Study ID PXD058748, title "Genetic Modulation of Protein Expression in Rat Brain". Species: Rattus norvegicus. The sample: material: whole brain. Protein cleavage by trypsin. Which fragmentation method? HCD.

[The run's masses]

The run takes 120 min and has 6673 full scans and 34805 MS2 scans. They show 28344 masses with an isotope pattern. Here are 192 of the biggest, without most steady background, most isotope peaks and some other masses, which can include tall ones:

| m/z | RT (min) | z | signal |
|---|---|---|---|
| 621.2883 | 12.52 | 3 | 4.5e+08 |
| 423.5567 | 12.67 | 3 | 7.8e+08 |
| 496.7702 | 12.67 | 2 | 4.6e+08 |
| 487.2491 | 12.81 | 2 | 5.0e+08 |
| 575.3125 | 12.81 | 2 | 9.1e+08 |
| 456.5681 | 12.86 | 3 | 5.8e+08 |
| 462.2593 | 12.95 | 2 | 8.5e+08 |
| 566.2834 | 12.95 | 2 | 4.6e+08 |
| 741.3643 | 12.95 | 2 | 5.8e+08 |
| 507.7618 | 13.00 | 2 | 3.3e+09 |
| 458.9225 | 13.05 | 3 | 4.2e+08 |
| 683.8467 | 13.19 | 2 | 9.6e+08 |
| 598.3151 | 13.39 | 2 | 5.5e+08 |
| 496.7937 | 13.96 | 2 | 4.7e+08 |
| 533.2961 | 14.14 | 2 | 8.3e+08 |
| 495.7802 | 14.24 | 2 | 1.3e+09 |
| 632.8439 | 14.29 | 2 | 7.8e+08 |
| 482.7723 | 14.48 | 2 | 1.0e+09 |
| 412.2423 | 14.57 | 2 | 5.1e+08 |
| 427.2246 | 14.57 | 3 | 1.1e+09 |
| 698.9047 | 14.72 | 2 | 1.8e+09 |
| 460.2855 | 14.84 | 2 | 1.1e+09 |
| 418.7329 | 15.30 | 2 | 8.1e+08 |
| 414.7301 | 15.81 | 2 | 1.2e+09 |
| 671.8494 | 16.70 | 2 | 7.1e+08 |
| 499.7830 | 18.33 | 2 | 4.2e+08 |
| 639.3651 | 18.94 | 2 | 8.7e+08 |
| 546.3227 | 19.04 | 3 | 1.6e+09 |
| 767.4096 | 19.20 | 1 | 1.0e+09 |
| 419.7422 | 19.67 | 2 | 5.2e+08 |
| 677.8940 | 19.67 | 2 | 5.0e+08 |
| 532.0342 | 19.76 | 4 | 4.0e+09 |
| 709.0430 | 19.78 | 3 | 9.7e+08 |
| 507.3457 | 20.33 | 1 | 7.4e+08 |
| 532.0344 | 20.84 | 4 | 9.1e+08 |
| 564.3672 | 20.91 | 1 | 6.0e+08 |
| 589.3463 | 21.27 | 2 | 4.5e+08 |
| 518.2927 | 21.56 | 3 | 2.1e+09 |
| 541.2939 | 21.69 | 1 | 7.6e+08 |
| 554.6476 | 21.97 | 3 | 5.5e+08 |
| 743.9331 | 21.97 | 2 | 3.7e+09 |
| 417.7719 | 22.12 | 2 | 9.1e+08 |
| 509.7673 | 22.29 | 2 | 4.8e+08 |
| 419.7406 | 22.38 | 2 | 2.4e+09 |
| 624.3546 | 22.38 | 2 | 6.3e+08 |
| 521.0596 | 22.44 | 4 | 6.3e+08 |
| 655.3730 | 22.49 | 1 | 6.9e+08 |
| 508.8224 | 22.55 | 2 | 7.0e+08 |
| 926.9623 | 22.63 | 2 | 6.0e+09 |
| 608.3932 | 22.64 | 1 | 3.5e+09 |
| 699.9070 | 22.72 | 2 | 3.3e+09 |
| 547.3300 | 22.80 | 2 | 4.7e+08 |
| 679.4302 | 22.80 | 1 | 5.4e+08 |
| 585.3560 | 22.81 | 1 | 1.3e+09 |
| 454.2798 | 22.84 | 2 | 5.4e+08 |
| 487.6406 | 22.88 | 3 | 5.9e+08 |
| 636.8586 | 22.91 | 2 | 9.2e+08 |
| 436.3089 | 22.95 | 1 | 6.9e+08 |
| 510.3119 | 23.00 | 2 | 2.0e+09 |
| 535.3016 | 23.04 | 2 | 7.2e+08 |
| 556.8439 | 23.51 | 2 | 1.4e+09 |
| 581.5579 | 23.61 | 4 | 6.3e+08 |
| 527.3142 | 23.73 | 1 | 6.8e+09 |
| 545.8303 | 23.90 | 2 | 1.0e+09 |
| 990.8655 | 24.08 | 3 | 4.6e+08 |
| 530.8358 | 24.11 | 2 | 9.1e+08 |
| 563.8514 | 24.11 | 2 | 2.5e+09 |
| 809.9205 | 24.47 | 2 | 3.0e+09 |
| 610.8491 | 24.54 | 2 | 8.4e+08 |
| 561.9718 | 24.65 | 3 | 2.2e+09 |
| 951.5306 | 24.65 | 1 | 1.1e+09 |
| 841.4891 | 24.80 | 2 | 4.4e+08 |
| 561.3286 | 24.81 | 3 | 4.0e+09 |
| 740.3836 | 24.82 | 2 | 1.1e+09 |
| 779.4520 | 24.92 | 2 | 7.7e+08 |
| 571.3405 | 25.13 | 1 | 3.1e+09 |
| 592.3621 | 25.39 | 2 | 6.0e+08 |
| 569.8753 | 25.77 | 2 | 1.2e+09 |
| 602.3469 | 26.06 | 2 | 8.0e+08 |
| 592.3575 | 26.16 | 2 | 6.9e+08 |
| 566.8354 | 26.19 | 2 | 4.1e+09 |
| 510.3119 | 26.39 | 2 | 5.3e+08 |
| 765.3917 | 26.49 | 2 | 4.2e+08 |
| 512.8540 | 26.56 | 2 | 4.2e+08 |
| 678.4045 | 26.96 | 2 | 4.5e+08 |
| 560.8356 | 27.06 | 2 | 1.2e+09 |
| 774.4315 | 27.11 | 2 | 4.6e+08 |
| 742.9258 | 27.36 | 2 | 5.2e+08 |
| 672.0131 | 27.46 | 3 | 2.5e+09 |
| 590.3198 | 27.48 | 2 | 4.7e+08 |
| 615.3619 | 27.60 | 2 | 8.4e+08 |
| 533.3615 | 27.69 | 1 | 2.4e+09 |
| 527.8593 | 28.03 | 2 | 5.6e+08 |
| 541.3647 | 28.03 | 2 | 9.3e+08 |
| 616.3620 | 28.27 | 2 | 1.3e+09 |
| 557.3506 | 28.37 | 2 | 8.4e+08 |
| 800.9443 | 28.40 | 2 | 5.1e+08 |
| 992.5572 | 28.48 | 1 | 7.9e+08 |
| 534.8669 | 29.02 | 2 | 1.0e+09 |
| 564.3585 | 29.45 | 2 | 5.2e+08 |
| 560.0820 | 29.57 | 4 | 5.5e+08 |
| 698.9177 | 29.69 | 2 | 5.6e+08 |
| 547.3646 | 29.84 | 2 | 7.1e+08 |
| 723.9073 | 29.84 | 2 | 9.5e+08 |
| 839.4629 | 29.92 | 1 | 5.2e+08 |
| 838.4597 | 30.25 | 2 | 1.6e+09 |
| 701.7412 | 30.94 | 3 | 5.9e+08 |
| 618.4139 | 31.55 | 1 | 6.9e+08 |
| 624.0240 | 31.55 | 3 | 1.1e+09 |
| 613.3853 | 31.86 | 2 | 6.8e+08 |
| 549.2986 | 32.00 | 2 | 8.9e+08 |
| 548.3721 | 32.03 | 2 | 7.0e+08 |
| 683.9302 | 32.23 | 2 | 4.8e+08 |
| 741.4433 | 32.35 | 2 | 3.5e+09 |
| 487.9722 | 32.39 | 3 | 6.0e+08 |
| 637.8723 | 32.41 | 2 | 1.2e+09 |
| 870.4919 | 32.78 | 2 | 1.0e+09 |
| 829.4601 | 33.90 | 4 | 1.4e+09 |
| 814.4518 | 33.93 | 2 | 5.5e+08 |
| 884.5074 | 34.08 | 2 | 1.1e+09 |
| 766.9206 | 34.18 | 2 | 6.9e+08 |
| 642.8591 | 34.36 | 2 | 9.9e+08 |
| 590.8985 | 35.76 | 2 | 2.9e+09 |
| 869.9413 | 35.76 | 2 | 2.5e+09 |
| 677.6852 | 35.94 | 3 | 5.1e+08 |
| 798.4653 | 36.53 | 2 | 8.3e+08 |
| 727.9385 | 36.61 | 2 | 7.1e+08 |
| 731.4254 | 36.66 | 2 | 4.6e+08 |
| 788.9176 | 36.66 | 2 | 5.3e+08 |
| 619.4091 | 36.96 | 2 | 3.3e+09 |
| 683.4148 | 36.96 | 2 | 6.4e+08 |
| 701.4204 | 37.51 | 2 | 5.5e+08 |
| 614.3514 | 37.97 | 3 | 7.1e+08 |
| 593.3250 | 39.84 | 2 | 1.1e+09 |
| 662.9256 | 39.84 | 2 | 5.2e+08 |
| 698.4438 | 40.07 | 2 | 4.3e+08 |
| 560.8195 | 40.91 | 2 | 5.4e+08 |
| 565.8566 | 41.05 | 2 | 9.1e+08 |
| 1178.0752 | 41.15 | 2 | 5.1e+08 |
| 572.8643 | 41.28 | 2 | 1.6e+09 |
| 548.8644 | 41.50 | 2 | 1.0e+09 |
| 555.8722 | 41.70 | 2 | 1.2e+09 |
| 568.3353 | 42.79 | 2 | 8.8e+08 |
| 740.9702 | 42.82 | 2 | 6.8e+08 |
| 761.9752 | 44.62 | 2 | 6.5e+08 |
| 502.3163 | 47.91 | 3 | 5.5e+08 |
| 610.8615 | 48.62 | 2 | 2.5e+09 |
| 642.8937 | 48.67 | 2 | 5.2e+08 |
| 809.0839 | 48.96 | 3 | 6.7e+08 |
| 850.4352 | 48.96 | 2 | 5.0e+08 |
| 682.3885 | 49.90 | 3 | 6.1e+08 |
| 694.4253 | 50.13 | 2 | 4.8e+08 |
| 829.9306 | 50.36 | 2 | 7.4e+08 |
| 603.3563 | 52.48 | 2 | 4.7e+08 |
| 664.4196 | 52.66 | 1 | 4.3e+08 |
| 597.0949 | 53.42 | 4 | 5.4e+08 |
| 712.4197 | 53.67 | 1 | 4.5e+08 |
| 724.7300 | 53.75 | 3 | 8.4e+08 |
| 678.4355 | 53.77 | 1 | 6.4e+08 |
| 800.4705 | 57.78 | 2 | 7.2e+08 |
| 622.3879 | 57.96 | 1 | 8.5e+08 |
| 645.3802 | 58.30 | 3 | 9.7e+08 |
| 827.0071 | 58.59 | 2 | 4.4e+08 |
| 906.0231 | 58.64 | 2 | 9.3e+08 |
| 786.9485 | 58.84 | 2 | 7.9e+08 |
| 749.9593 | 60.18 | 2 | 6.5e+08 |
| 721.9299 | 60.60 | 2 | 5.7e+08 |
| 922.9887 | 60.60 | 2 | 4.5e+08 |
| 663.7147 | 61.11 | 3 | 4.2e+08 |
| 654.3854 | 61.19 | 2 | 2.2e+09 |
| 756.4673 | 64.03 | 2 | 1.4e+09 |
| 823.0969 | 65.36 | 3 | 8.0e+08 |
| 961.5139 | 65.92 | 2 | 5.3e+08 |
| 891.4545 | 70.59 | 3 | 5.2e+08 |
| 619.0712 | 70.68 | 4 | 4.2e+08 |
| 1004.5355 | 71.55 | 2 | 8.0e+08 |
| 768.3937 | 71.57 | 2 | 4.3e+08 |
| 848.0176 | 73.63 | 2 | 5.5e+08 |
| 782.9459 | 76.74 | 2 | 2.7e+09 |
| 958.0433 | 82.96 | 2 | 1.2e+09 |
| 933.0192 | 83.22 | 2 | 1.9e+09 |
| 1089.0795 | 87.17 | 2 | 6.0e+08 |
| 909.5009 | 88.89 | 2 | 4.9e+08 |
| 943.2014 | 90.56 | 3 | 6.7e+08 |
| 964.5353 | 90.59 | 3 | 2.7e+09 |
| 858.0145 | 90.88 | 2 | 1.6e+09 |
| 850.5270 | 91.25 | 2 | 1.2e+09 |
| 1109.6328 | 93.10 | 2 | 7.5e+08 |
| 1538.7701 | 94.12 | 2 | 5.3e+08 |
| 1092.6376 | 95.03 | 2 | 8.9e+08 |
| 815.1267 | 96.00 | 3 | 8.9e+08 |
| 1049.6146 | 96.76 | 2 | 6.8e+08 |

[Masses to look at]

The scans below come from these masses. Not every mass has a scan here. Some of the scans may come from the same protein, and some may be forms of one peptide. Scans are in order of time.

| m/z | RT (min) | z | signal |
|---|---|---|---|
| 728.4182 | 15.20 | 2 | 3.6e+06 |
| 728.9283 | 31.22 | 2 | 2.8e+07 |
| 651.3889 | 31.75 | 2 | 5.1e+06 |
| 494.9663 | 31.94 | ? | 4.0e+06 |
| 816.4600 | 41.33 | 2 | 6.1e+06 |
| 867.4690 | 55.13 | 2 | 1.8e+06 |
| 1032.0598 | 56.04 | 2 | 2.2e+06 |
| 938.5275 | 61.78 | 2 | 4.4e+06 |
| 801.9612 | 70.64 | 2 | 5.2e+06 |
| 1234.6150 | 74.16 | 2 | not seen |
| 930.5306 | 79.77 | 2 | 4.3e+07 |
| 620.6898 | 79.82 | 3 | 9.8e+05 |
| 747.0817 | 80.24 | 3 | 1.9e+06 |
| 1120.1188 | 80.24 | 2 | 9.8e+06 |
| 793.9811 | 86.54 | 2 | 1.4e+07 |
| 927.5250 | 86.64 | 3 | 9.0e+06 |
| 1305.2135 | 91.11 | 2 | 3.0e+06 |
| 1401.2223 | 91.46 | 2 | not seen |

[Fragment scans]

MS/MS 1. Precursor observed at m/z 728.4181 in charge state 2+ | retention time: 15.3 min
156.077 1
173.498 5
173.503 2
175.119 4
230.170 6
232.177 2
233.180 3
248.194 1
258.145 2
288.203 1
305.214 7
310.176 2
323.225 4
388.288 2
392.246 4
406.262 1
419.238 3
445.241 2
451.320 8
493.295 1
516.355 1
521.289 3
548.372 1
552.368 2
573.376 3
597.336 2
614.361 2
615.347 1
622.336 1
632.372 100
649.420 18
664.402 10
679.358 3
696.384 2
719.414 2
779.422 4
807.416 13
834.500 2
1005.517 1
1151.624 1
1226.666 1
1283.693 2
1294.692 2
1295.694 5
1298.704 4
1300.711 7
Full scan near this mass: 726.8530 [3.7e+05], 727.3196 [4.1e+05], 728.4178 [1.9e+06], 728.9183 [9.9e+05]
Candidate: (tmtpro)-SETGQPTK(tmtpro), almost certain, 99%
Protein: Serine/threonine-protein kinase WNK1 (Wnk1, Q9JIH7)
What each peak is: 305.21 is whole tag; 392.25 is b1; 451.32 is y1; 493.30 is a2; 521.29 is b2; 552.37 is y2; 622.34 is b3; 649.42 is y3; 679.36 is b4; 719.41 is p-H2O²⁺; 779.42 is a5; 807.42 is b5; 834.50 is y5; 1005.52 is b7

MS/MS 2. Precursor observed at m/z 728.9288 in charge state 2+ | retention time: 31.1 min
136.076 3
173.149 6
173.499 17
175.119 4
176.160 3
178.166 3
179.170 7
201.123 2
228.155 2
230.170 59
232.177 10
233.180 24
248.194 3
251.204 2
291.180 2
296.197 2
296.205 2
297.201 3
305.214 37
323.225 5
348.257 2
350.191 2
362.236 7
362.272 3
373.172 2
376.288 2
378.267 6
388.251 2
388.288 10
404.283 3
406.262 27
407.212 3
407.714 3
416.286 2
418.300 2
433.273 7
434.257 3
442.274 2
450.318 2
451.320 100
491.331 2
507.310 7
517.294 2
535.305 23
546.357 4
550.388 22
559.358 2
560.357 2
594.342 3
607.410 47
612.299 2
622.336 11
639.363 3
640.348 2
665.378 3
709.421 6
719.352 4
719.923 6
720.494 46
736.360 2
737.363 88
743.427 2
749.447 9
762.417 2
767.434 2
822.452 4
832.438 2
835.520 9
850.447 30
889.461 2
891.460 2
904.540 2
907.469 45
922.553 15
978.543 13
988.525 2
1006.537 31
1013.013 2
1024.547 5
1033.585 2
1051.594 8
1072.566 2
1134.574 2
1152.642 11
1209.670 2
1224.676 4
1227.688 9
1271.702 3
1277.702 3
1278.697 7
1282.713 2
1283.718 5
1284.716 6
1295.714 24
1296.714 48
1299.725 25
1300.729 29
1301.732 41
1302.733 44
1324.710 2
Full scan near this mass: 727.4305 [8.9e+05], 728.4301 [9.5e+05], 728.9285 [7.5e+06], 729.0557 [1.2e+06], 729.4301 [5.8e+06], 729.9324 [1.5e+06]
Candidate: (tmtpro)-TESDLGVK(tmtpro), almost certain, 99%
Protein: Large ribosomal subunit protein mL46 (Mrpl46, Q5RK00)
What each peak is: 305.21 is whole tag; 373.17 is int(SDLG); 378.27 is a1; 406.26 is b1; 451.32 is y1; 507.31 is a2; 517.29 is b2-H2O; 535.31 is b2; 550.39 is y2; 594.34 is a3; 607.41 is y3; 622.34 is b3; 719.35 is b4-H2O; 719.92 is p-H2O²⁺; 720.49 is y4; 737.36 is b4; 822.45 is a5; 832.44 is b5-H2O; 835.52 is y5; 850.45 is b5; 889.46 is b6-H2O; 904.54 is y6-H2O; 907.47 is b6; 922.55 is y6; 978.54 is a7; 988.53 is b7-H2O; 1006.54 is b7; 1033.59 is y7-H2O; 1051.59 is y7

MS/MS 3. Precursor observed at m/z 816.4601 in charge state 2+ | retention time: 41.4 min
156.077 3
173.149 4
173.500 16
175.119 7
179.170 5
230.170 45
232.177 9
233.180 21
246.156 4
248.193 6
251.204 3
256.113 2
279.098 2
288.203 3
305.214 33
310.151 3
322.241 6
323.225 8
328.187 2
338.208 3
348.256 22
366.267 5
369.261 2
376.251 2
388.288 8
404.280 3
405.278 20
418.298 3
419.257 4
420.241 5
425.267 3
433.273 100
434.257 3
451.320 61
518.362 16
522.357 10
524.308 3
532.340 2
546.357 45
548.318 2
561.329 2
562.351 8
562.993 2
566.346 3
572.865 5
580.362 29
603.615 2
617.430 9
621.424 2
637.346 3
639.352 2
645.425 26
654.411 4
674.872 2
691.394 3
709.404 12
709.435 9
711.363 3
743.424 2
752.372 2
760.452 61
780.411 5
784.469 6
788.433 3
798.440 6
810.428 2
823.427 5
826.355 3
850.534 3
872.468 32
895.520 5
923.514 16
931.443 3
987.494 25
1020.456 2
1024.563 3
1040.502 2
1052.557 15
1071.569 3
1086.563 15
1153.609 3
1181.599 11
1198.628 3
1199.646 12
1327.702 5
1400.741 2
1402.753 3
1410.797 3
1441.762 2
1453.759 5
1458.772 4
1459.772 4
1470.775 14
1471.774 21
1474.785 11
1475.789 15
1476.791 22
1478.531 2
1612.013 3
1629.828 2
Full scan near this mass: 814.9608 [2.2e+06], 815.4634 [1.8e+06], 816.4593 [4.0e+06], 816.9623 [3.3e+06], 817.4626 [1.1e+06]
Candidate: (tmtpro)-QLVDYEEK(tmtpro), almost certain, 99%
Protein: Vacuolar protein sorting-associated protein 53 homolog (Vps53, A6HGU5)
What each peak is: 279.10 is int(DY); 305.21 is whole tag; 328.19 is int(LVD); 405.28 is a1; 433.27 is b1; 451.32 is y1; 518.36 is a2; 546.36 is b2; 562.35 is y2-H2O; 580.36 is y2; 617.43 is a3; 645.43 is b3; 691.39 is y3-H2O; 709.40 is y3; 743.42 is b4-NH3; 760.45 is b4; 872.47 is y4; 895.52 is a5; 923.51 is b5; 987.49 is y5; 1024.56 is a6; 1052.56 is b6; 1086.56 is y6; 1153.61 is a7; 1181.60 is b7; 1199.65 is y7

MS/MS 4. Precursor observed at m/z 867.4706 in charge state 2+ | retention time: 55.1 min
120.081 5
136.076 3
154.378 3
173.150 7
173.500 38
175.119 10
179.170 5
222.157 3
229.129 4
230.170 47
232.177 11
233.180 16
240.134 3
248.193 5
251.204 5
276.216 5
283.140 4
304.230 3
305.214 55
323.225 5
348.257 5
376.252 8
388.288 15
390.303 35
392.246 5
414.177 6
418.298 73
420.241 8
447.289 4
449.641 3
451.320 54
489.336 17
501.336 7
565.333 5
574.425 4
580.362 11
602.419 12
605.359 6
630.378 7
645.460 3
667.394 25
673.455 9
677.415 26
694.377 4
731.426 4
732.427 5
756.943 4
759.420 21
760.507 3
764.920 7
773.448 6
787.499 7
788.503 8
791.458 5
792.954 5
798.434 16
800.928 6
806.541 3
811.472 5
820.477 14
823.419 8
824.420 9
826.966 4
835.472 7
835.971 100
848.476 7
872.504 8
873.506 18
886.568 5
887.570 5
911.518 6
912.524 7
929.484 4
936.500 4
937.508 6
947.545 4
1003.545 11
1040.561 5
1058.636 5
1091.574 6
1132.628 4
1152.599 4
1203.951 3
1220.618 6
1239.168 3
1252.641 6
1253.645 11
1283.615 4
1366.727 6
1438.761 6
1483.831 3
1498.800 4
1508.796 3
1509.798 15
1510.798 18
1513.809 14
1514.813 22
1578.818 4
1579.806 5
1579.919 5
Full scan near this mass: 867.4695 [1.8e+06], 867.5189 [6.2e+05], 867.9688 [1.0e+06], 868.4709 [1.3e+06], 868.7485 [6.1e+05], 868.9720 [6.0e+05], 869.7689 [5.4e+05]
Candidate: (tmtpro)-LM(ox)EEIMSEK(tmtpro), almost certain, 99%
Protein: Probable ATP-dependent RNA helicase DDX5 (Ddx5, A0A8I6G4Y3)
What each peak is: 305.21 is whole tag; 390.30 is a1; 418.30 is b1; 451.32 is y1; 501.34 is b2-CH4SO; 565.33 is b2; 580.36 is y2; 630.38 is b3-CH4SO; 667.39 is y3; 694.38 is b3; 759.42 is b4-CH4SO; 798.43 is y4; 823.42 is b4; 824.42 is b4 M+1; 835.47 is p-CH4SO²⁺; 872.50 is b5-CH4SO; 911.52 is y5; 912.52 is y5 M+1; 936.50 is b5; 1003.55 is b6-CH4SO; 1040.56 is y6; 1252.64 is y8-CH4SO; 1283.62 is b8

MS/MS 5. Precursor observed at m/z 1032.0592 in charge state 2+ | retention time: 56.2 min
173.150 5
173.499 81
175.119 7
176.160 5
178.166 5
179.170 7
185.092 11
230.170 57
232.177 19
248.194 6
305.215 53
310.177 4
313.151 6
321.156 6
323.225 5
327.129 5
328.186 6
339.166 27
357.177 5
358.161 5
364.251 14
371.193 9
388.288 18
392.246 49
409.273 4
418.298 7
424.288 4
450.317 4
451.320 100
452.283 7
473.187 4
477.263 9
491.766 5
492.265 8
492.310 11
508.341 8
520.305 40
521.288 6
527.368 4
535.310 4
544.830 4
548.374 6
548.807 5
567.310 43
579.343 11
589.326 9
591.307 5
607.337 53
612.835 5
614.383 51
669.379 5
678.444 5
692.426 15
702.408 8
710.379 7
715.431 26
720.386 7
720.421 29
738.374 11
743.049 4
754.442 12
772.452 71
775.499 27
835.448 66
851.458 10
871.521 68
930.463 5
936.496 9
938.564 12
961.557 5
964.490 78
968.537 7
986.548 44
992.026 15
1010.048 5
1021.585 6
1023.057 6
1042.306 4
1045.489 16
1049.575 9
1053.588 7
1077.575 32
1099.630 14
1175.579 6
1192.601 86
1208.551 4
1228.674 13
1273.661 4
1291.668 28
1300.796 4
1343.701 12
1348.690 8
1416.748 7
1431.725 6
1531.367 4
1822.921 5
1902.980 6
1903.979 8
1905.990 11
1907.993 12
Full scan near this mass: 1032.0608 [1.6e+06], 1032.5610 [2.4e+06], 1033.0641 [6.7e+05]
Candidate: (tmtpro)-SQSIDEIDVGTYK(tmtpro), almost certain, 99%
Protein: Leucine-rich repeat-containing protein 7 (Lrrc7, P70587)
What each peak is: 305.22 is whole tag; 328.19 is int(IDV); 358.16 is int(IDE); 364.25 is a1; 392.25 is b1; 451.32 is y1; 473.19 is int(DEID); 492.31 is a2; 520.31 is b2; 579.34 is a3; 589.33 is b3-H2O; 607.34 is b3; 614.38 is y2; 692.43 is a4; 702.41 is b4-H2O; 715.43 is y3; 720.39 is y10-NH3²⁺; 720.42 is b4; 754.44 is y4-H2O; 772.45 is y4; 835.45 is b5; 871.52 is y5; 936.50 is a6; 964.49 is b6; 968.54 is y6-H2O; 986.55 is y6; 1023.06 is p-H2O²⁺; 1049.58 is a7; 1077.58 is b7; 1099.63 is y7; 1175.58 is b8-NH3; 1192.60 is b8; 1228.67 is y8; 1273.66 is b9-H2O; 1291.67 is b9; 1343.70 is y9; 1348.69 is b10; 1431.73 is b11-H2O

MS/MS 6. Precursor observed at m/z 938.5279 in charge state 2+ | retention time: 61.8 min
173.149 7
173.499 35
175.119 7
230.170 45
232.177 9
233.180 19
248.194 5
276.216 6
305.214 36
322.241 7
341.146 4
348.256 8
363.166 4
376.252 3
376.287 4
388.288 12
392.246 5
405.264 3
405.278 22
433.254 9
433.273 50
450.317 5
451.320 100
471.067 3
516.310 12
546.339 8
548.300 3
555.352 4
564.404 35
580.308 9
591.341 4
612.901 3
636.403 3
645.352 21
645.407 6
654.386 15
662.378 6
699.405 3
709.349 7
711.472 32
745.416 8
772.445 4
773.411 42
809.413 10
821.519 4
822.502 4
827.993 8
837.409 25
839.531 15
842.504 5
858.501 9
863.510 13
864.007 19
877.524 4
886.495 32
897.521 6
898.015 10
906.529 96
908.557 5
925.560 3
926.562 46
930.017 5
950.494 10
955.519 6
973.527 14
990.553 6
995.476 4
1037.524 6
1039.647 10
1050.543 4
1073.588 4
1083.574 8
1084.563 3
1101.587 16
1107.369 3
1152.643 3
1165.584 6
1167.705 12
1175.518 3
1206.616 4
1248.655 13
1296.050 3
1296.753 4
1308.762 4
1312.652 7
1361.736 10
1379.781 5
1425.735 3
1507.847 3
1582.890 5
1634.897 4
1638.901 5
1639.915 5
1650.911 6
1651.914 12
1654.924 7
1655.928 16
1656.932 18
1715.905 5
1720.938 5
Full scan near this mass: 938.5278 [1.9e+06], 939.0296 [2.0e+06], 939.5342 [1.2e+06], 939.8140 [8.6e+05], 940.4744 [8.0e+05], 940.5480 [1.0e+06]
Candidate: (tmtpro)-QM(ox)EQISQFLK(tmtpro), almost certain, 99%
Protein: Transgelin-3 (Tagln3, P37805)
What each peak is: 305.21 is whole tag; 363.17 is int(SQF); 405.28 is a1; 433.27 is b1; 451.32 is y1; 516.31 is b2-CH4SO; 564.40 is y2; 580.31 is b2; 645.35 is b3-CH4SO; 709.35 is b3; 711.47 is y3; 773.41 is b4-CH4SO; 809.41 is a4; 821.52 is y4-H2O; 822.50 is y4-NH3; 837.41 is b4; 839.53 is y4; 886.50 is b5-CH4SO; 906.53 is p-CH4SO²⁺; 908.56 is y5-H2O; 926.56 is y5; 930.02 is p-NH3²⁺; 950.49 is b5; 973.53 is b6-CH4SO; 1037.52 is b6; 1039.65 is y6; 1101.59 is b7-CH4SO; 1165.58 is b7; 1167.71 is y7; 1248.66 is b8-CH4SO; 1296.75 is y8; 1312.65 is b8; 1361.74 is b9-CH4SO; 1379.78 is y9-CH4SO; 1425.74 is b9

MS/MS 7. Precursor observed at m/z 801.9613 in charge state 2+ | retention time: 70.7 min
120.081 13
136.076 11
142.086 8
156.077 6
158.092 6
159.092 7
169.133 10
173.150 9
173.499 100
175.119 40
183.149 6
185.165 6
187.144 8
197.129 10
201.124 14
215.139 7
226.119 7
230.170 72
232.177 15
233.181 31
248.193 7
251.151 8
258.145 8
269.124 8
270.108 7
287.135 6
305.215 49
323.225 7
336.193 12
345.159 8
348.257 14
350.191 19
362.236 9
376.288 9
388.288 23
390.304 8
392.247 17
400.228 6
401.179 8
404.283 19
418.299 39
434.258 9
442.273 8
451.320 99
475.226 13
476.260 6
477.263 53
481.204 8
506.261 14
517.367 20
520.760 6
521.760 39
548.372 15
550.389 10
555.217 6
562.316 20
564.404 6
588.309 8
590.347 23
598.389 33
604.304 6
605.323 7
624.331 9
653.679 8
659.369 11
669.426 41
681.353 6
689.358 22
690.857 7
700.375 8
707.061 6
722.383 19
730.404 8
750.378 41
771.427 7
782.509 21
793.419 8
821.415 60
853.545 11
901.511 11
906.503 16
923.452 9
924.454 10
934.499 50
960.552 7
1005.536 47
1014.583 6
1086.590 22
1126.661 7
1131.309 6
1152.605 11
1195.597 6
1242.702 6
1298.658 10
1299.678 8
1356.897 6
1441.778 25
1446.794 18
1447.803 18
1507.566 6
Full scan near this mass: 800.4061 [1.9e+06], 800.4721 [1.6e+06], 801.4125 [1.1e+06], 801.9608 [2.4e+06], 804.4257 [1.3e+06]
Candidate: (tmtpro)-GDLC(cam)ALAFK(tmtpro), almost certain, 99%
Protein: Ribosome-releasing factor 2, mitochondrial (Gfm2, Q5BJP6)
What each peak is: 120.08 is imm F; 305.22 is whole tag; 345.16 is int(LC(cam)A); 362.24 is b1; 451.32 is y1; 477.26 is b2; 590.35 is b3; 598.39 is y2; 669.43 is y3; 722.38 is a4; 750.38 is b4; 782.51 is y4; 793.42 is a5; 821.42 is b5; 853.55 is y5; 906.50 is a6; 934.50 is b6; 1005.54 is b7; 1126.66 is y7; 1152.61 is b8

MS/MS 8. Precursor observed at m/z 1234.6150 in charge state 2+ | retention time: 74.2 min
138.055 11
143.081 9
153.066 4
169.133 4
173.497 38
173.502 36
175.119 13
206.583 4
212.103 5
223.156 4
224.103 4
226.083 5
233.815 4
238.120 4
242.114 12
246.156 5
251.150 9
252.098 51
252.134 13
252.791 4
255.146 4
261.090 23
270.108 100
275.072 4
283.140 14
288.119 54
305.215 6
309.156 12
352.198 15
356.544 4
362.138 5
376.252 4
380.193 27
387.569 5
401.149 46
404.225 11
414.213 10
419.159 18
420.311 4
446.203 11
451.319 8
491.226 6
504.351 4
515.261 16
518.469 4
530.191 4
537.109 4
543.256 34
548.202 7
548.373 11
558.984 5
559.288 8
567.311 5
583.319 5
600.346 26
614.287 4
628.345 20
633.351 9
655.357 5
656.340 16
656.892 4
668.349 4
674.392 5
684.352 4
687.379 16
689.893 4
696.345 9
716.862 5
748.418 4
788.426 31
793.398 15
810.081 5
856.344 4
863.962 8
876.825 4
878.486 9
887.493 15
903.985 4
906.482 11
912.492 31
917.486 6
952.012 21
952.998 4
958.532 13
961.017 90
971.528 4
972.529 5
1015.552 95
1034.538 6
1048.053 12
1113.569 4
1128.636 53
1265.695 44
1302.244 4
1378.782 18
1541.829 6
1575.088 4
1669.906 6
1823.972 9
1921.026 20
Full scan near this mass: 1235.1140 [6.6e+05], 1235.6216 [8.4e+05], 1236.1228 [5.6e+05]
Candidate: (ac)-GSTMEPPGGAYLHLGAVTSPVGTAR, almost certain, 99%
Protein: Myeloid-associated differentiation marker-like protein 2 (Myadml2, B2RZ87)
What each peak is: 175.12 is y1; 212.10 is int(PGG); 223.16 is int(LH-CO); 246.16 is y2; 251.15 is int(LH); 252.13 is int(PPG); 261.09 is int(ME); 270.11 is b3-H2O; 283.14 is int(PGGA); 288.12 is b3; 309.16 is int(PPGG); 362.14 is int(TME); 380.19 is int(PPGGA); 401.15 is b4-H2O; 404.23 is y4; 414.21 is int(YLH); 419.16 is b4; 446.20 is int(PGGAY); 530.19 is b5-H2O; 543.26 is int(PPGGAY); 548.20 is b5; 559.29 is int(PGGAYL); 583.32 is y6-NH3; 600.35 is y6; 633.35 is y13²⁺; 687.38 is y7; 689.89 is y14²⁺; 788.43 is y8; 856.34 is b9; 863.96 is y18²⁺; 887.49 is y9; 903.99 is y19-NH3²⁺; 912.49 is y19²⁺; 952.01 is y20-H2O²⁺; 958.53 is y10; 961.02 is y20²⁺; 1015.55 is y11; 1128.64 is y12; 1265.70 is y13; 1378.78 is y14; 1541.83 is y15; 1669.91 is y17; 1823.97 is y19; 1921.03 is y20

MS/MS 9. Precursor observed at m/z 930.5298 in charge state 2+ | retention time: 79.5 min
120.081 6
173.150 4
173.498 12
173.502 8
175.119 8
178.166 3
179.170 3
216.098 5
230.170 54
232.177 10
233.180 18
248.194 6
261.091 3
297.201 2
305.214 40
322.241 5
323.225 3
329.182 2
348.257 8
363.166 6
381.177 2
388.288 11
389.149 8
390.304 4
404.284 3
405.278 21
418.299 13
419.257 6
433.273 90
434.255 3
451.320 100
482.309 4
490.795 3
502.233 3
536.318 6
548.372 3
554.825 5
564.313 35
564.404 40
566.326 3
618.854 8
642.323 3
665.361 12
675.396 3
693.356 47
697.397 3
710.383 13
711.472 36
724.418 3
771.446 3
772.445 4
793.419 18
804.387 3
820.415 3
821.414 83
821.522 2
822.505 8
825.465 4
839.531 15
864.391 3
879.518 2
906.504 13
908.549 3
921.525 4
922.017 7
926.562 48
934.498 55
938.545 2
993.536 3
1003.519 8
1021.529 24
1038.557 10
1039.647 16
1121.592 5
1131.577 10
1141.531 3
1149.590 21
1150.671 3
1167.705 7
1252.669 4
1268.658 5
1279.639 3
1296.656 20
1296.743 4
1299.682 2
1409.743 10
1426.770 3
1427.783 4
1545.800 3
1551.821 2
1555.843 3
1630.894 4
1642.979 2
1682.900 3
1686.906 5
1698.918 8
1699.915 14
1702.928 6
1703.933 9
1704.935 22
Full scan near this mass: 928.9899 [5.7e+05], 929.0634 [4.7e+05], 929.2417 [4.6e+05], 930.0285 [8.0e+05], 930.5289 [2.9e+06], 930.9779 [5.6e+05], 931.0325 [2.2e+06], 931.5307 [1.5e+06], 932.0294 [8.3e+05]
Compared with scan 6, this peptide measures about 16.00 Da lighter. The peaks in common include that scan's y1, y2, y3, y4, y5, y6, y7 and y8. Moved by the same mass: that scan's b2 to 564.31, b3 to 693.36, b4 to 821.41, b5 to 934.50, b6 to 1021.53.
Candidate: (tmtpro)-QMEQISQFLK(tmtpro), almost certain, 99%
Protein: Transgelin-3 (Tagln3, P37805)
What each peak is: 120.08 is imm F; 216.10 is int(SQ); 261.09 is int(ME); 305.21 is whole tag; 329.18 is int(QIS); 363.17 is int(SQF); 389.15 is int(MEQ); 405.28 is a1; 433.27 is b1; 451.32 is y1; 502.23 is int(MEQI); 536.32 is a2; 564.31 is b2; 564.40 is y2; 665.36 is a3; 693.36 is b3; 711.47 is y3; 793.42 is a4; 804.39 is b4-NH3; 821.41 is b4; 821.52 is y4-H2O; 822.51 is y4-NH3; 839.53 is y4; 906.50 is a5; 908.55 is y5-H2O; 921.53 is p-H2O²⁺; 922.02 is p-NH3²⁺; 926.56 is y5; 934.50 is b5; 993.54 is a6; 1003.52 is b6-H2O; 1021.53 is b6; 1039.65 is y6; 1121.59 is a7; 1131.58 is b7-H2O; 1149.59 is b7; 1150.67 is y7-NH3; 1167.71 is y7; 1268.66 is a8; 1279.64 is b8-NH3; 1296.66 is b8; 1296.74 is y8; 1409.74 is b9; 1427.78 is y9
Likely co-fragmented peptide: (tmtpro)-IPQSHIQQIC(cam)ETILTSGEK(tmtpro)/3 at m/z 930.85, with 724.42 is y4; 825.47 is y5; 938.55 is y6; 1682.90 is y12

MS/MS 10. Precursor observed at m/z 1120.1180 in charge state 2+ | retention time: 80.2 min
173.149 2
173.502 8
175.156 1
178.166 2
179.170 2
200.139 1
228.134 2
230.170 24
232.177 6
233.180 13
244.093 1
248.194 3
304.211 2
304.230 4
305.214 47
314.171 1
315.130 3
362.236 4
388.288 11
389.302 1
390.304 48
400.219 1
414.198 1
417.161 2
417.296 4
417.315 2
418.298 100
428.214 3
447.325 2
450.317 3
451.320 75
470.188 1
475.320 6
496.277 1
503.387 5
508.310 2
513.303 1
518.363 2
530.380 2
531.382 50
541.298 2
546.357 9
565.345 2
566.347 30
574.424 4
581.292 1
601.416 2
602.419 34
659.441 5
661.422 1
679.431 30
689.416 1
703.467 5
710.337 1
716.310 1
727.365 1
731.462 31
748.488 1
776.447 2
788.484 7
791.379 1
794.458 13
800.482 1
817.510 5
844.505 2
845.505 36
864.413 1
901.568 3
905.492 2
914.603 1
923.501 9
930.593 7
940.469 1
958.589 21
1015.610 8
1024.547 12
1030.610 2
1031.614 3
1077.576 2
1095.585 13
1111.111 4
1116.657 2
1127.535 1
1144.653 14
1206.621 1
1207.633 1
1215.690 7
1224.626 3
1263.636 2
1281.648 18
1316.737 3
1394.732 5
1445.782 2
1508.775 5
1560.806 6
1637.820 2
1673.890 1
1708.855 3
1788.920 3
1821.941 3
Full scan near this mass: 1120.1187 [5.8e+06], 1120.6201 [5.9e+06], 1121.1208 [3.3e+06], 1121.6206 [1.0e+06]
Candidate: (tmtpro)-ILAENLGEATEDIDK(tmtpro), almost certain, 99%
Protein: Vacuolar protein sorting 13 homolog C (Vps13c, A0A8I5ZMR7)
What each peak is: 200.14 is int(NL-CO); 228.13 is int(NL); 244.09 is int(EN); 305.21 is whole tag; 314.17 is int(LAE); 315.13 is int(AEN); 390.30 is a1; 414.20 is int(ENLG); 417.16 is int(ATED); 418.30 is b1; 428.21 is int(LAEN); 451.32 is y1; 503.39 is a2; 531.38 is b2; 566.35 is y2; 574.42 is a3; 602.42 is b3; 661.42 is y3-H2O; 679.43 is y3; 703.47 is a4; 731.46 is b4; 776.45 is y4-H2O; 794.46 is y4; 817.51 is a5; 845.51 is b5; 905.49 is y5-H2O; 923.50 is y5; 930.59 is a6; 958.59 is b6; 1015.61 is b7; 1024.55 is y6; 1077.58 is y7-H2O; 1095.59 is y7; 1111.11 is p-H2O²⁺; 1116.66 is a8; 1144.65 is b8; 1206.62 is y8-H2O; 1207.63 is y8-H2O M+1; 1215.69 is b9; 1224.63 is y8; 1263.64 is y9-H2O; 1281.65 is y9; 1316.74 is b10; 1394.73 is y10; 1445.78 is b11; 1508.78 is y11; 1560.81 is b12; 1637.82 is y12; 1673.89 is b13; 1708.86 is y13; 1788.92 is b14; 1821.94 is y14

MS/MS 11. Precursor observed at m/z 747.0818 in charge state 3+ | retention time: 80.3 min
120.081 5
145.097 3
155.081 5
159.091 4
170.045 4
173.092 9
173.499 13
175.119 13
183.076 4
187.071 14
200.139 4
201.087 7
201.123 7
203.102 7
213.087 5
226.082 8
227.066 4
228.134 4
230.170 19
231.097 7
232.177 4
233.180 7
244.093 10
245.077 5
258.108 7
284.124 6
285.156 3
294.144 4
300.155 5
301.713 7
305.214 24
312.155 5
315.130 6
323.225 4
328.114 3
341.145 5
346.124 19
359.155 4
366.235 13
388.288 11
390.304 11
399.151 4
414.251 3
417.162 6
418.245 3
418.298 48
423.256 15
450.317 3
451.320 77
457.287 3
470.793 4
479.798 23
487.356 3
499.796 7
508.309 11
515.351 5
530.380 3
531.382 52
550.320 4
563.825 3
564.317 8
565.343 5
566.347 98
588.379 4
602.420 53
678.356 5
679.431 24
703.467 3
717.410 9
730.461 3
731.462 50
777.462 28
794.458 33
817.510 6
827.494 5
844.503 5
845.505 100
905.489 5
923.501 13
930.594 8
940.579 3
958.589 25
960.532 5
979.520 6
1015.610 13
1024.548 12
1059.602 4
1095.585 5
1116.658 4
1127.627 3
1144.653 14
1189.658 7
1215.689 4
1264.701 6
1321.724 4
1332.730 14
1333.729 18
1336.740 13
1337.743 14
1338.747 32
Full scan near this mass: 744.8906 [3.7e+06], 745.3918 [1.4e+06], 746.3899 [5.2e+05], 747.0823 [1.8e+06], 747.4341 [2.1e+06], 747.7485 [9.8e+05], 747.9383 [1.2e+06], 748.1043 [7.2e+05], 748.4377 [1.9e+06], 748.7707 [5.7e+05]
The same neutral mass as scan 10, at another charge and at about the same time. Shared peaks include scan 10's b9, y1, y2, y3, y4, y5, y6 and y7.
Candidate: (tmtpro)-ILAENLGEATEDIDK(tmtpro), almost certain, 99%
Protein: Vacuolar protein sorting 13 homolog C (Vps13c, A0A8I5ZMR7)
What each peak is: 145.10 is int(AT-CO); 155.08 is int(AT-H2O); 173.09 is int(AT); 183.08 is int(AE-H2O); 187.07 is int(GE); 200.14 is int(NL-CO); 201.09 is int(AE); 203.10 is int(TE-CO); 213.09 is int(TE-H2O); 226.08 is int(EN-H2O); 227.07 is int(ED-H2O); 228.13 is int(NL); 231.10 is int(TE); 244.09 is int(EN); 245.08 is int(ED); 258.11 is int(GEA); 285.16 is int(NLG); 300.16 is int(LGE); 305.21 is whole tag; 315.13 is int(AEN); 328.11 is int(TED-H2O); 346.12 is int(TED); 359.16 is int(GEAT); 390.30 is a1; 417.16 is int(ATED); 418.30 is b1; 451.32 is y1; 531.38 is b2; 566.35 is y2; 602.42 is b3; 679.43 is y3; 703.47 is a4; 731.46 is b4; 794.46 is y4; 817.51 is a5; 827.49 is b5-H2O; 845.51 is b5; 905.49 is y5-H2O; 923.50 is y5; 930.59 is a6; 940.58 is b6-H2O; 958.59 is b6; 1015.61 is b7; 1024.55 is y6; 1095.59 is y7; 1116.66 is a8; 1127.63 is b8-NH3; 1144.65 is b8; 1215.69 is b9

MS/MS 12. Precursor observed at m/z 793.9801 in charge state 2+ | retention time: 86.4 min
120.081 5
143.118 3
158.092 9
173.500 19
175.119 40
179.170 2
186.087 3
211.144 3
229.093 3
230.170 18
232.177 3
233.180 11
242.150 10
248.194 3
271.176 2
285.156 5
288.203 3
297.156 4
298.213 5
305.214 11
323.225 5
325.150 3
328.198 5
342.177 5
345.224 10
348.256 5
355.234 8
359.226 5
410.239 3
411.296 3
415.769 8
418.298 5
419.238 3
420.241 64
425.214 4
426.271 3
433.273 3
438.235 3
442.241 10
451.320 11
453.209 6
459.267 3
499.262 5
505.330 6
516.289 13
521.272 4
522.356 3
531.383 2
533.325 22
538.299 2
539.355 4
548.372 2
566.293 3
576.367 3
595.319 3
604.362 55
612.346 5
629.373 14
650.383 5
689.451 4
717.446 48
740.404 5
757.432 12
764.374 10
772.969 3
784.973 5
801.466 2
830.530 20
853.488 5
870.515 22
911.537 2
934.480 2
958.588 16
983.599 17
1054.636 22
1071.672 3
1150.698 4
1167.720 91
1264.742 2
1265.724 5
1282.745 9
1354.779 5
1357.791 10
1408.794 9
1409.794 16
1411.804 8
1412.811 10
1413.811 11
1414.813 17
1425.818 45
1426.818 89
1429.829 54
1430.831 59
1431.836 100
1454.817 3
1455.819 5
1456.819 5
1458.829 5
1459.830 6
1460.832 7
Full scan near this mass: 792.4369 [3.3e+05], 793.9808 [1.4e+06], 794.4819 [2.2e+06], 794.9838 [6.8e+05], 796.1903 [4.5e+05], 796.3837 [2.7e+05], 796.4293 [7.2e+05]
Candidate: (tmtpro)-DLAILQLGNGIR, almost certain, 99%
Protein: Guanylate cyclase soluble subunit alpha-1 (Gucy1a1, P19686)
What each peak is: 158.09 is y1-NH3; 175.12 is y1; 229.09 is int(GNG); 242.15 is int(LQ); 271.18 is y2-NH3; 285.16 is int(LGN); 288.20 is y2; 298.21 is int(LAI); 305.21 is whole tag; 328.20 is y3-NH3; 342.18 is int(LGNG); 345.22 is y3; 355.23 is int(ILQ); 411.30 is int(LAIL); 420.24 is b1; 426.27 is int(AILQ); 442.24 is y4-NH3; 459.27 is y4; 499.26 is y5-NH3; 505.33 is a2; 516.29 is y5; 533.33 is b2; 576.37 is a3; 604.36 is b3; 612.35 is y6-NH3; 629.37 is y6; 689.45 is a4; 717.45 is b4; 740.40 is y7-NH3; 757.43 is y7; 784.97 is p-H2O²⁺; 830.53 is b5; 853.49 is y8-NH3; 870.52 is y8; 958.59 is b6; 983.60 is y9; 1054.64 is y10; 1071.67 is b7; 1150.70 is y11-NH3; 1167.72 is y11

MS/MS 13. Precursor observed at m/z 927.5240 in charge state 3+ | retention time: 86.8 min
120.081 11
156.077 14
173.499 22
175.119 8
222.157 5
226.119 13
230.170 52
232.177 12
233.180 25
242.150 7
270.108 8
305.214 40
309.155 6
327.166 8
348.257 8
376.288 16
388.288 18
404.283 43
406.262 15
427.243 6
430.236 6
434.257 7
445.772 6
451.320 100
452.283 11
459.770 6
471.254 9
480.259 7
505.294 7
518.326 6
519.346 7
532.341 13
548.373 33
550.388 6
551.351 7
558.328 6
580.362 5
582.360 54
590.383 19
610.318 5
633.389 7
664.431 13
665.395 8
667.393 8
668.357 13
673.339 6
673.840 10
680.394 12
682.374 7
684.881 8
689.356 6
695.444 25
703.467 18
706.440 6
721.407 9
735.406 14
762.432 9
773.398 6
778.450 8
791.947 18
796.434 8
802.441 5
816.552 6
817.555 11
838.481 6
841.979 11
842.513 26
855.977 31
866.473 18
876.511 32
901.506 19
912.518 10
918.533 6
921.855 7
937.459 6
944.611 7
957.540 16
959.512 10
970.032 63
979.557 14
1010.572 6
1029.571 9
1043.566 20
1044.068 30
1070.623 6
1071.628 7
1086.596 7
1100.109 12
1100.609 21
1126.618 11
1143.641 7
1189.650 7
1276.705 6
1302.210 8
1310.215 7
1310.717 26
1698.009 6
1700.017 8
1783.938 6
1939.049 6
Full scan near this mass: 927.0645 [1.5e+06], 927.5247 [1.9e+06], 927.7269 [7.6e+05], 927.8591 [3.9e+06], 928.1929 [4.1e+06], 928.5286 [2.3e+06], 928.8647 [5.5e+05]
Candidate: (tmtpro)-VQTERPQPQTLQLDFLMK(tmtpro), almost certain, 99%
Protein: Dynactin subunit 6 (Dctn6, A0A8I5Y4I3)
What each peak is: 120.08 is imm F; 226.12 is int(PQ); 242.15 is int(LQ); 305.21 is whole tag; 309.16 is int(PQT-H2O); 327.17 is int(PQT); 376.29 is a1; 404.28 is b1; 451.32 is y1; 459.77 is b5²⁺; 471.25 is int(QTLQ); 532.34 is b2; 582.36 is y2; 633.39 is b3; 684.88 is b9²⁺; 695.44 is y3; 735.41 is b10²⁺; 762.43 is b4; 791.95 is b11²⁺; 842.51 is y4; 855.98 is b12²⁺; 901.51 is b5-NH3; 912.52 is b13²⁺; 918.53 is b5; 921.86 is p-NH3³⁺; 957.54 is y5; 970.03 is b14²⁺; 1043.57 is b15²⁺; 1044.07 is b15²⁺ M+1; 1070.62 is y6; 1071.63 is y6 M+1; 1100.11 is b16²⁺; 1100.61 is b16²⁺ M+1; 1126.62 is b7-NH3; 1143.64 is b7; 1939.05 is b14
Likely co-fragmented peptide: (tmtpro)-TLAILQIESEK(tmtpro)/2 at m/z 927.06, with 519.35 is b2; 580.36 is y2; 590.38 is b3; 667.39 is y3; 703.47 is b4; 796.43 is y4; 816.55 is b5; 944.61 is b6

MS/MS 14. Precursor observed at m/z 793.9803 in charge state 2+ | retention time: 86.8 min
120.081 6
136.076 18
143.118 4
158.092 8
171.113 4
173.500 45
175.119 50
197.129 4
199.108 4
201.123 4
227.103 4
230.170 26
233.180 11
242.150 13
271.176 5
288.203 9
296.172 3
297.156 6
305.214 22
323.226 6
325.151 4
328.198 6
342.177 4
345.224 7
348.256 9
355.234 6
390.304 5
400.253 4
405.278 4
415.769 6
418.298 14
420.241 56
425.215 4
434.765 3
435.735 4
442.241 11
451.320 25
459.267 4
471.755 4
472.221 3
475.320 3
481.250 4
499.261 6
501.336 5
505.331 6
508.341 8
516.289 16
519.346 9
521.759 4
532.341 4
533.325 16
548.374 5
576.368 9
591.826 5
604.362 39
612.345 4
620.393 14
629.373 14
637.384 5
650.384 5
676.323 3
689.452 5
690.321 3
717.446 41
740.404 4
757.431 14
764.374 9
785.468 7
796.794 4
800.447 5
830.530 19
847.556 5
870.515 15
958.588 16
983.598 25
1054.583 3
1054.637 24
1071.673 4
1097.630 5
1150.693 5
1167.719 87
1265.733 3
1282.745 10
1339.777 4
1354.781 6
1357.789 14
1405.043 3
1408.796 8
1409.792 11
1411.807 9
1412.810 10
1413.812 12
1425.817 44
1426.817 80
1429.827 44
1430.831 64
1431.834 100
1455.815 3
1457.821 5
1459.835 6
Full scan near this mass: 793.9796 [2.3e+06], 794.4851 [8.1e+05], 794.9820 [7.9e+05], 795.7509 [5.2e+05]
The same precursor as scan 12 and at about the same time. Recurring here: scan 12's y4, y5, y6, y7, y8, y9, y10 and y11.
Candidate: (tmtpro)-DLAILQLGNGIR, almost certain, 99%
Protein: Guanylate cyclase soluble subunit alpha-1 (Gucy1a1, P19686)
What each peak is: 158.09 is y1-NH3; 175.12 is y1; 271.18 is y2-NH3; 288.20 is y2; 305.21 is whole tag; 328.20 is y3-NH3; 342.18 is int(LGNG); 345.22 is y3; 355.23 is int(ILQ); 420.24 is b1; 442.24 is y4-NH3; 459.27 is y4; 499.26 is y5-NH3; 505.33 is a2; 516.29 is y5; 533.33 is b2; 576.37 is a3; 604.36 is b3; 612.35 is y6-NH3; 629.37 is y6; 689.45 is a4; 717.45 is b4; 740.40 is y7-NH3; 757.43 is y7; 785.47 is p-NH3²⁺; 830.53 is b5; 870.52 is y8; 958.59 is b6; 983.60 is y9; 1054.64 is y10; 1071.67 is b7; 1150.69 is y11-NH3; 1167.72 is y11

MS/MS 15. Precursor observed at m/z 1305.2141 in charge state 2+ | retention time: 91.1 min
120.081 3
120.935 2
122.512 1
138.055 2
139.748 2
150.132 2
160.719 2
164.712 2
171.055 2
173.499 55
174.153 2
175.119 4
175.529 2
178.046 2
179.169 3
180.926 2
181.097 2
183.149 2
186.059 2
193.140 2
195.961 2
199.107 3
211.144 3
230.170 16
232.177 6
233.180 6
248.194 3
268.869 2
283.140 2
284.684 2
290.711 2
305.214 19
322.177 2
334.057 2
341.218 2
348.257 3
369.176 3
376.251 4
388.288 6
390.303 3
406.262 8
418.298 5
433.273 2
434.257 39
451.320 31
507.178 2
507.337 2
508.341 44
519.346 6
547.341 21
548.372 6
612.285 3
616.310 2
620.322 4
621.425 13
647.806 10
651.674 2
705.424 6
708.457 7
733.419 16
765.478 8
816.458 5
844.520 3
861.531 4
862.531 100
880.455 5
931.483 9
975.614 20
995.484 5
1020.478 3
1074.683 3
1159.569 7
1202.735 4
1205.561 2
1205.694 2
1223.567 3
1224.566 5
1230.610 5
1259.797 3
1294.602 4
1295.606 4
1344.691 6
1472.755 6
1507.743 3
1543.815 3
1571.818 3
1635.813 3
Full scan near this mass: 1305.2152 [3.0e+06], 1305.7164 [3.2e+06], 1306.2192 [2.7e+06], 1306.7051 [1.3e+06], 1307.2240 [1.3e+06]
Candidate: (tmtpro)-ELWM(ox)DNNALQVLPGSIGK(tmtpro), almost certain, 99%
Protein: Leucine-rich repeat-containing protein 7 (Lrrc7, P70587)
What each peak is: 183.15 is int(LP-CO); 211.14 is int(LP); 305.21 is whole tag; 341.22 is int(LQV); 406.26 is a1; 434.26 is b1; 451.32 is y1; 508.34 is y2; 519.35 is a2; 547.34 is b2; 621.43 is y3; 705.42 is a3; 708.46 is y4; 733.42 is b3; 765.48 is y5; 816.46 is b4-CH4SO; 844.52 is y6-H2O; 862.53 is y6; 880.46 is b4; 931.48 is b5-CH4SO; 975.61 is y7; 995.48 is b5; 1074.68 is y8; 1159.57 is b7-CH4SO; 1202.74 is y9; 1205.56 is b7-H2O; 1223.57 is b7; 1224.57 is b7 M+1; 1230.61 is b8-CH4SO; 1294.60 is b8; 1295.61 is b8 M+1

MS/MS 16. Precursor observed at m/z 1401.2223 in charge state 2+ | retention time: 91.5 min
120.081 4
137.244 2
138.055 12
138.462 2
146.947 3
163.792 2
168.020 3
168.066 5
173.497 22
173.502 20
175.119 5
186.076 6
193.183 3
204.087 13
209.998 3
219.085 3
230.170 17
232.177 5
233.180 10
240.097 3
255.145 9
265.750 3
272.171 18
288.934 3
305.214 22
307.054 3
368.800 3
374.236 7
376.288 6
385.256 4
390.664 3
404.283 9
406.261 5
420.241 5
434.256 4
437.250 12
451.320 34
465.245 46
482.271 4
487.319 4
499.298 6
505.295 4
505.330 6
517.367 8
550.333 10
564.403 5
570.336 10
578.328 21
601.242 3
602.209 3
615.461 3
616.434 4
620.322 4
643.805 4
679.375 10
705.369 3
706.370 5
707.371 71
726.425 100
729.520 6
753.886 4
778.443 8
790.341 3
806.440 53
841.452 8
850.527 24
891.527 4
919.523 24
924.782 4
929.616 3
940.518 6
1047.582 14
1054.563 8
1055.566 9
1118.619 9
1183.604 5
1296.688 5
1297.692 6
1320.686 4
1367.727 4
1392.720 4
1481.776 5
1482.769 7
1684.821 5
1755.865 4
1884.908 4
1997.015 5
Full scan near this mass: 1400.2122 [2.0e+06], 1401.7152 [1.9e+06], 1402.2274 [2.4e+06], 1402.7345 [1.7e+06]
Candidate: (tmtpro)-C(cam)LEVLQASDNALENVDGVANLPR, almost certain, 99%
Protein: Geranylgeranyl transferase type-2 subunit alpha (Rabggta, Q08602)
What each peak is: 175.12 is y1; 255.15 is y2-NH3; 272.17 is y2; 305.21 is whole tag; 385.26 is y3; 437.25 is a1; 465.25 is b1; 482.27 is y4-NH3; 499.30 is y4; 550.33 is a2; 570.34 is y5; 578.33 is b2; 679.38 is a3; 707.37 is b3; 726.43 is y7; 778.44 is a4; 806.44 is b4; 841.45 is y8; 891.53 is a5; 919.52 is b5; 940.52 is y9; 1047.58 is b6; 1054.56 is y10; 1055.57 is y10 M+1; 1118.62 is b7; 1183.60 is y11; 1296.69 is y12; 1297.69 is y12 M+1; 1320.69 is b9; 1367.73 is y13; 1392.72 is p-NH3²⁺; 1481.78 is y14; 1482.77 is y14 M+1

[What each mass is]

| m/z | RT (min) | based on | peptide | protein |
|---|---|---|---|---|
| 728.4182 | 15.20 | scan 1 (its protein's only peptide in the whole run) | (tmtpro)-SETGQPTK(tmtpro) | Wnk1 (rests on one peptide) |
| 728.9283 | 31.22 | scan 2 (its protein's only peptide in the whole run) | (tmtpro)-TESDLGVK(tmtpro) | Mrpl46 (rests on one peptide) |
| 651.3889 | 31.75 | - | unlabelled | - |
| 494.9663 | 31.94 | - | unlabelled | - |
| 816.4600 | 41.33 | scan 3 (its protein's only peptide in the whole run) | (tmtpro)-QLVDYEEK(tmtpro) | Vps53 (rests on one peptide) |
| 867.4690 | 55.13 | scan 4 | (tmtpro)-LM(ox)EEIMSEK(tmtpro) | Ddx5 |
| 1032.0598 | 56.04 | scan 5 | (tmtpro)-SQSIDEIDVGTYK(tmtpro) | Lrrc7 |
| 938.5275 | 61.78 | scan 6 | (tmtpro)-QM(ox)EQISQFLK(tmtpro) | Tagln3 |
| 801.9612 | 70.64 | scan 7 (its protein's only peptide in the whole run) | (tmtpro)-GDLC(cam)ALAFK(tmtpro) | Gfm2 (rests on one peptide) |
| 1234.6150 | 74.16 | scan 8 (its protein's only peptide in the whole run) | (ac)-GSTMEPPGGAYLHLGAVTSPVGTAR | Myadml2 (rests on one peptide) |
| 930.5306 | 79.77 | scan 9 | (tmtpro)-QMEQISQFLK(tmtpro) | Tagln3 |
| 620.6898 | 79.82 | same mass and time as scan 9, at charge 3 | (tmtpro)-QMEQISQFLK(tmtpro) | Tagln3 |
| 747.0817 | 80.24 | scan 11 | (tmtpro)-ILAENLGEATEDIDK(tmtpro) | Vps13c |
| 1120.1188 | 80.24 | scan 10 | (tmtpro)-ILAENLGEATEDIDK(tmtpro) | Vps13c |
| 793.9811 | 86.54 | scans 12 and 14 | (tmtpro)-DLAILQLGNGIR | Gucy1a1 |
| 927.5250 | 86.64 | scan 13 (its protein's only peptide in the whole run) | (tmtpro)-VQTERPQPQTLQLDFLMK(tmtpro) | Dctn6 (rests on one peptide) |
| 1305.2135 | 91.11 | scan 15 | (tmtpro)-ELWM(ox)DNNALQVLPGSIGK(tmtpro) | Lrrc7 |
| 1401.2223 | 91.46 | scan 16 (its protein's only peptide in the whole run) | (tmtpro)-C(cam)LEVLQASDNALENVDGVANLPR | Rabggta (rests on one peptide) |

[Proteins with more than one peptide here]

- Scans 5 and 15: 2 peptides of Leucine-rich repeat-containing protein 7 (Lrrc7, P70587). These scans cover residues 211-228 and 947-959 of its 1490 residues.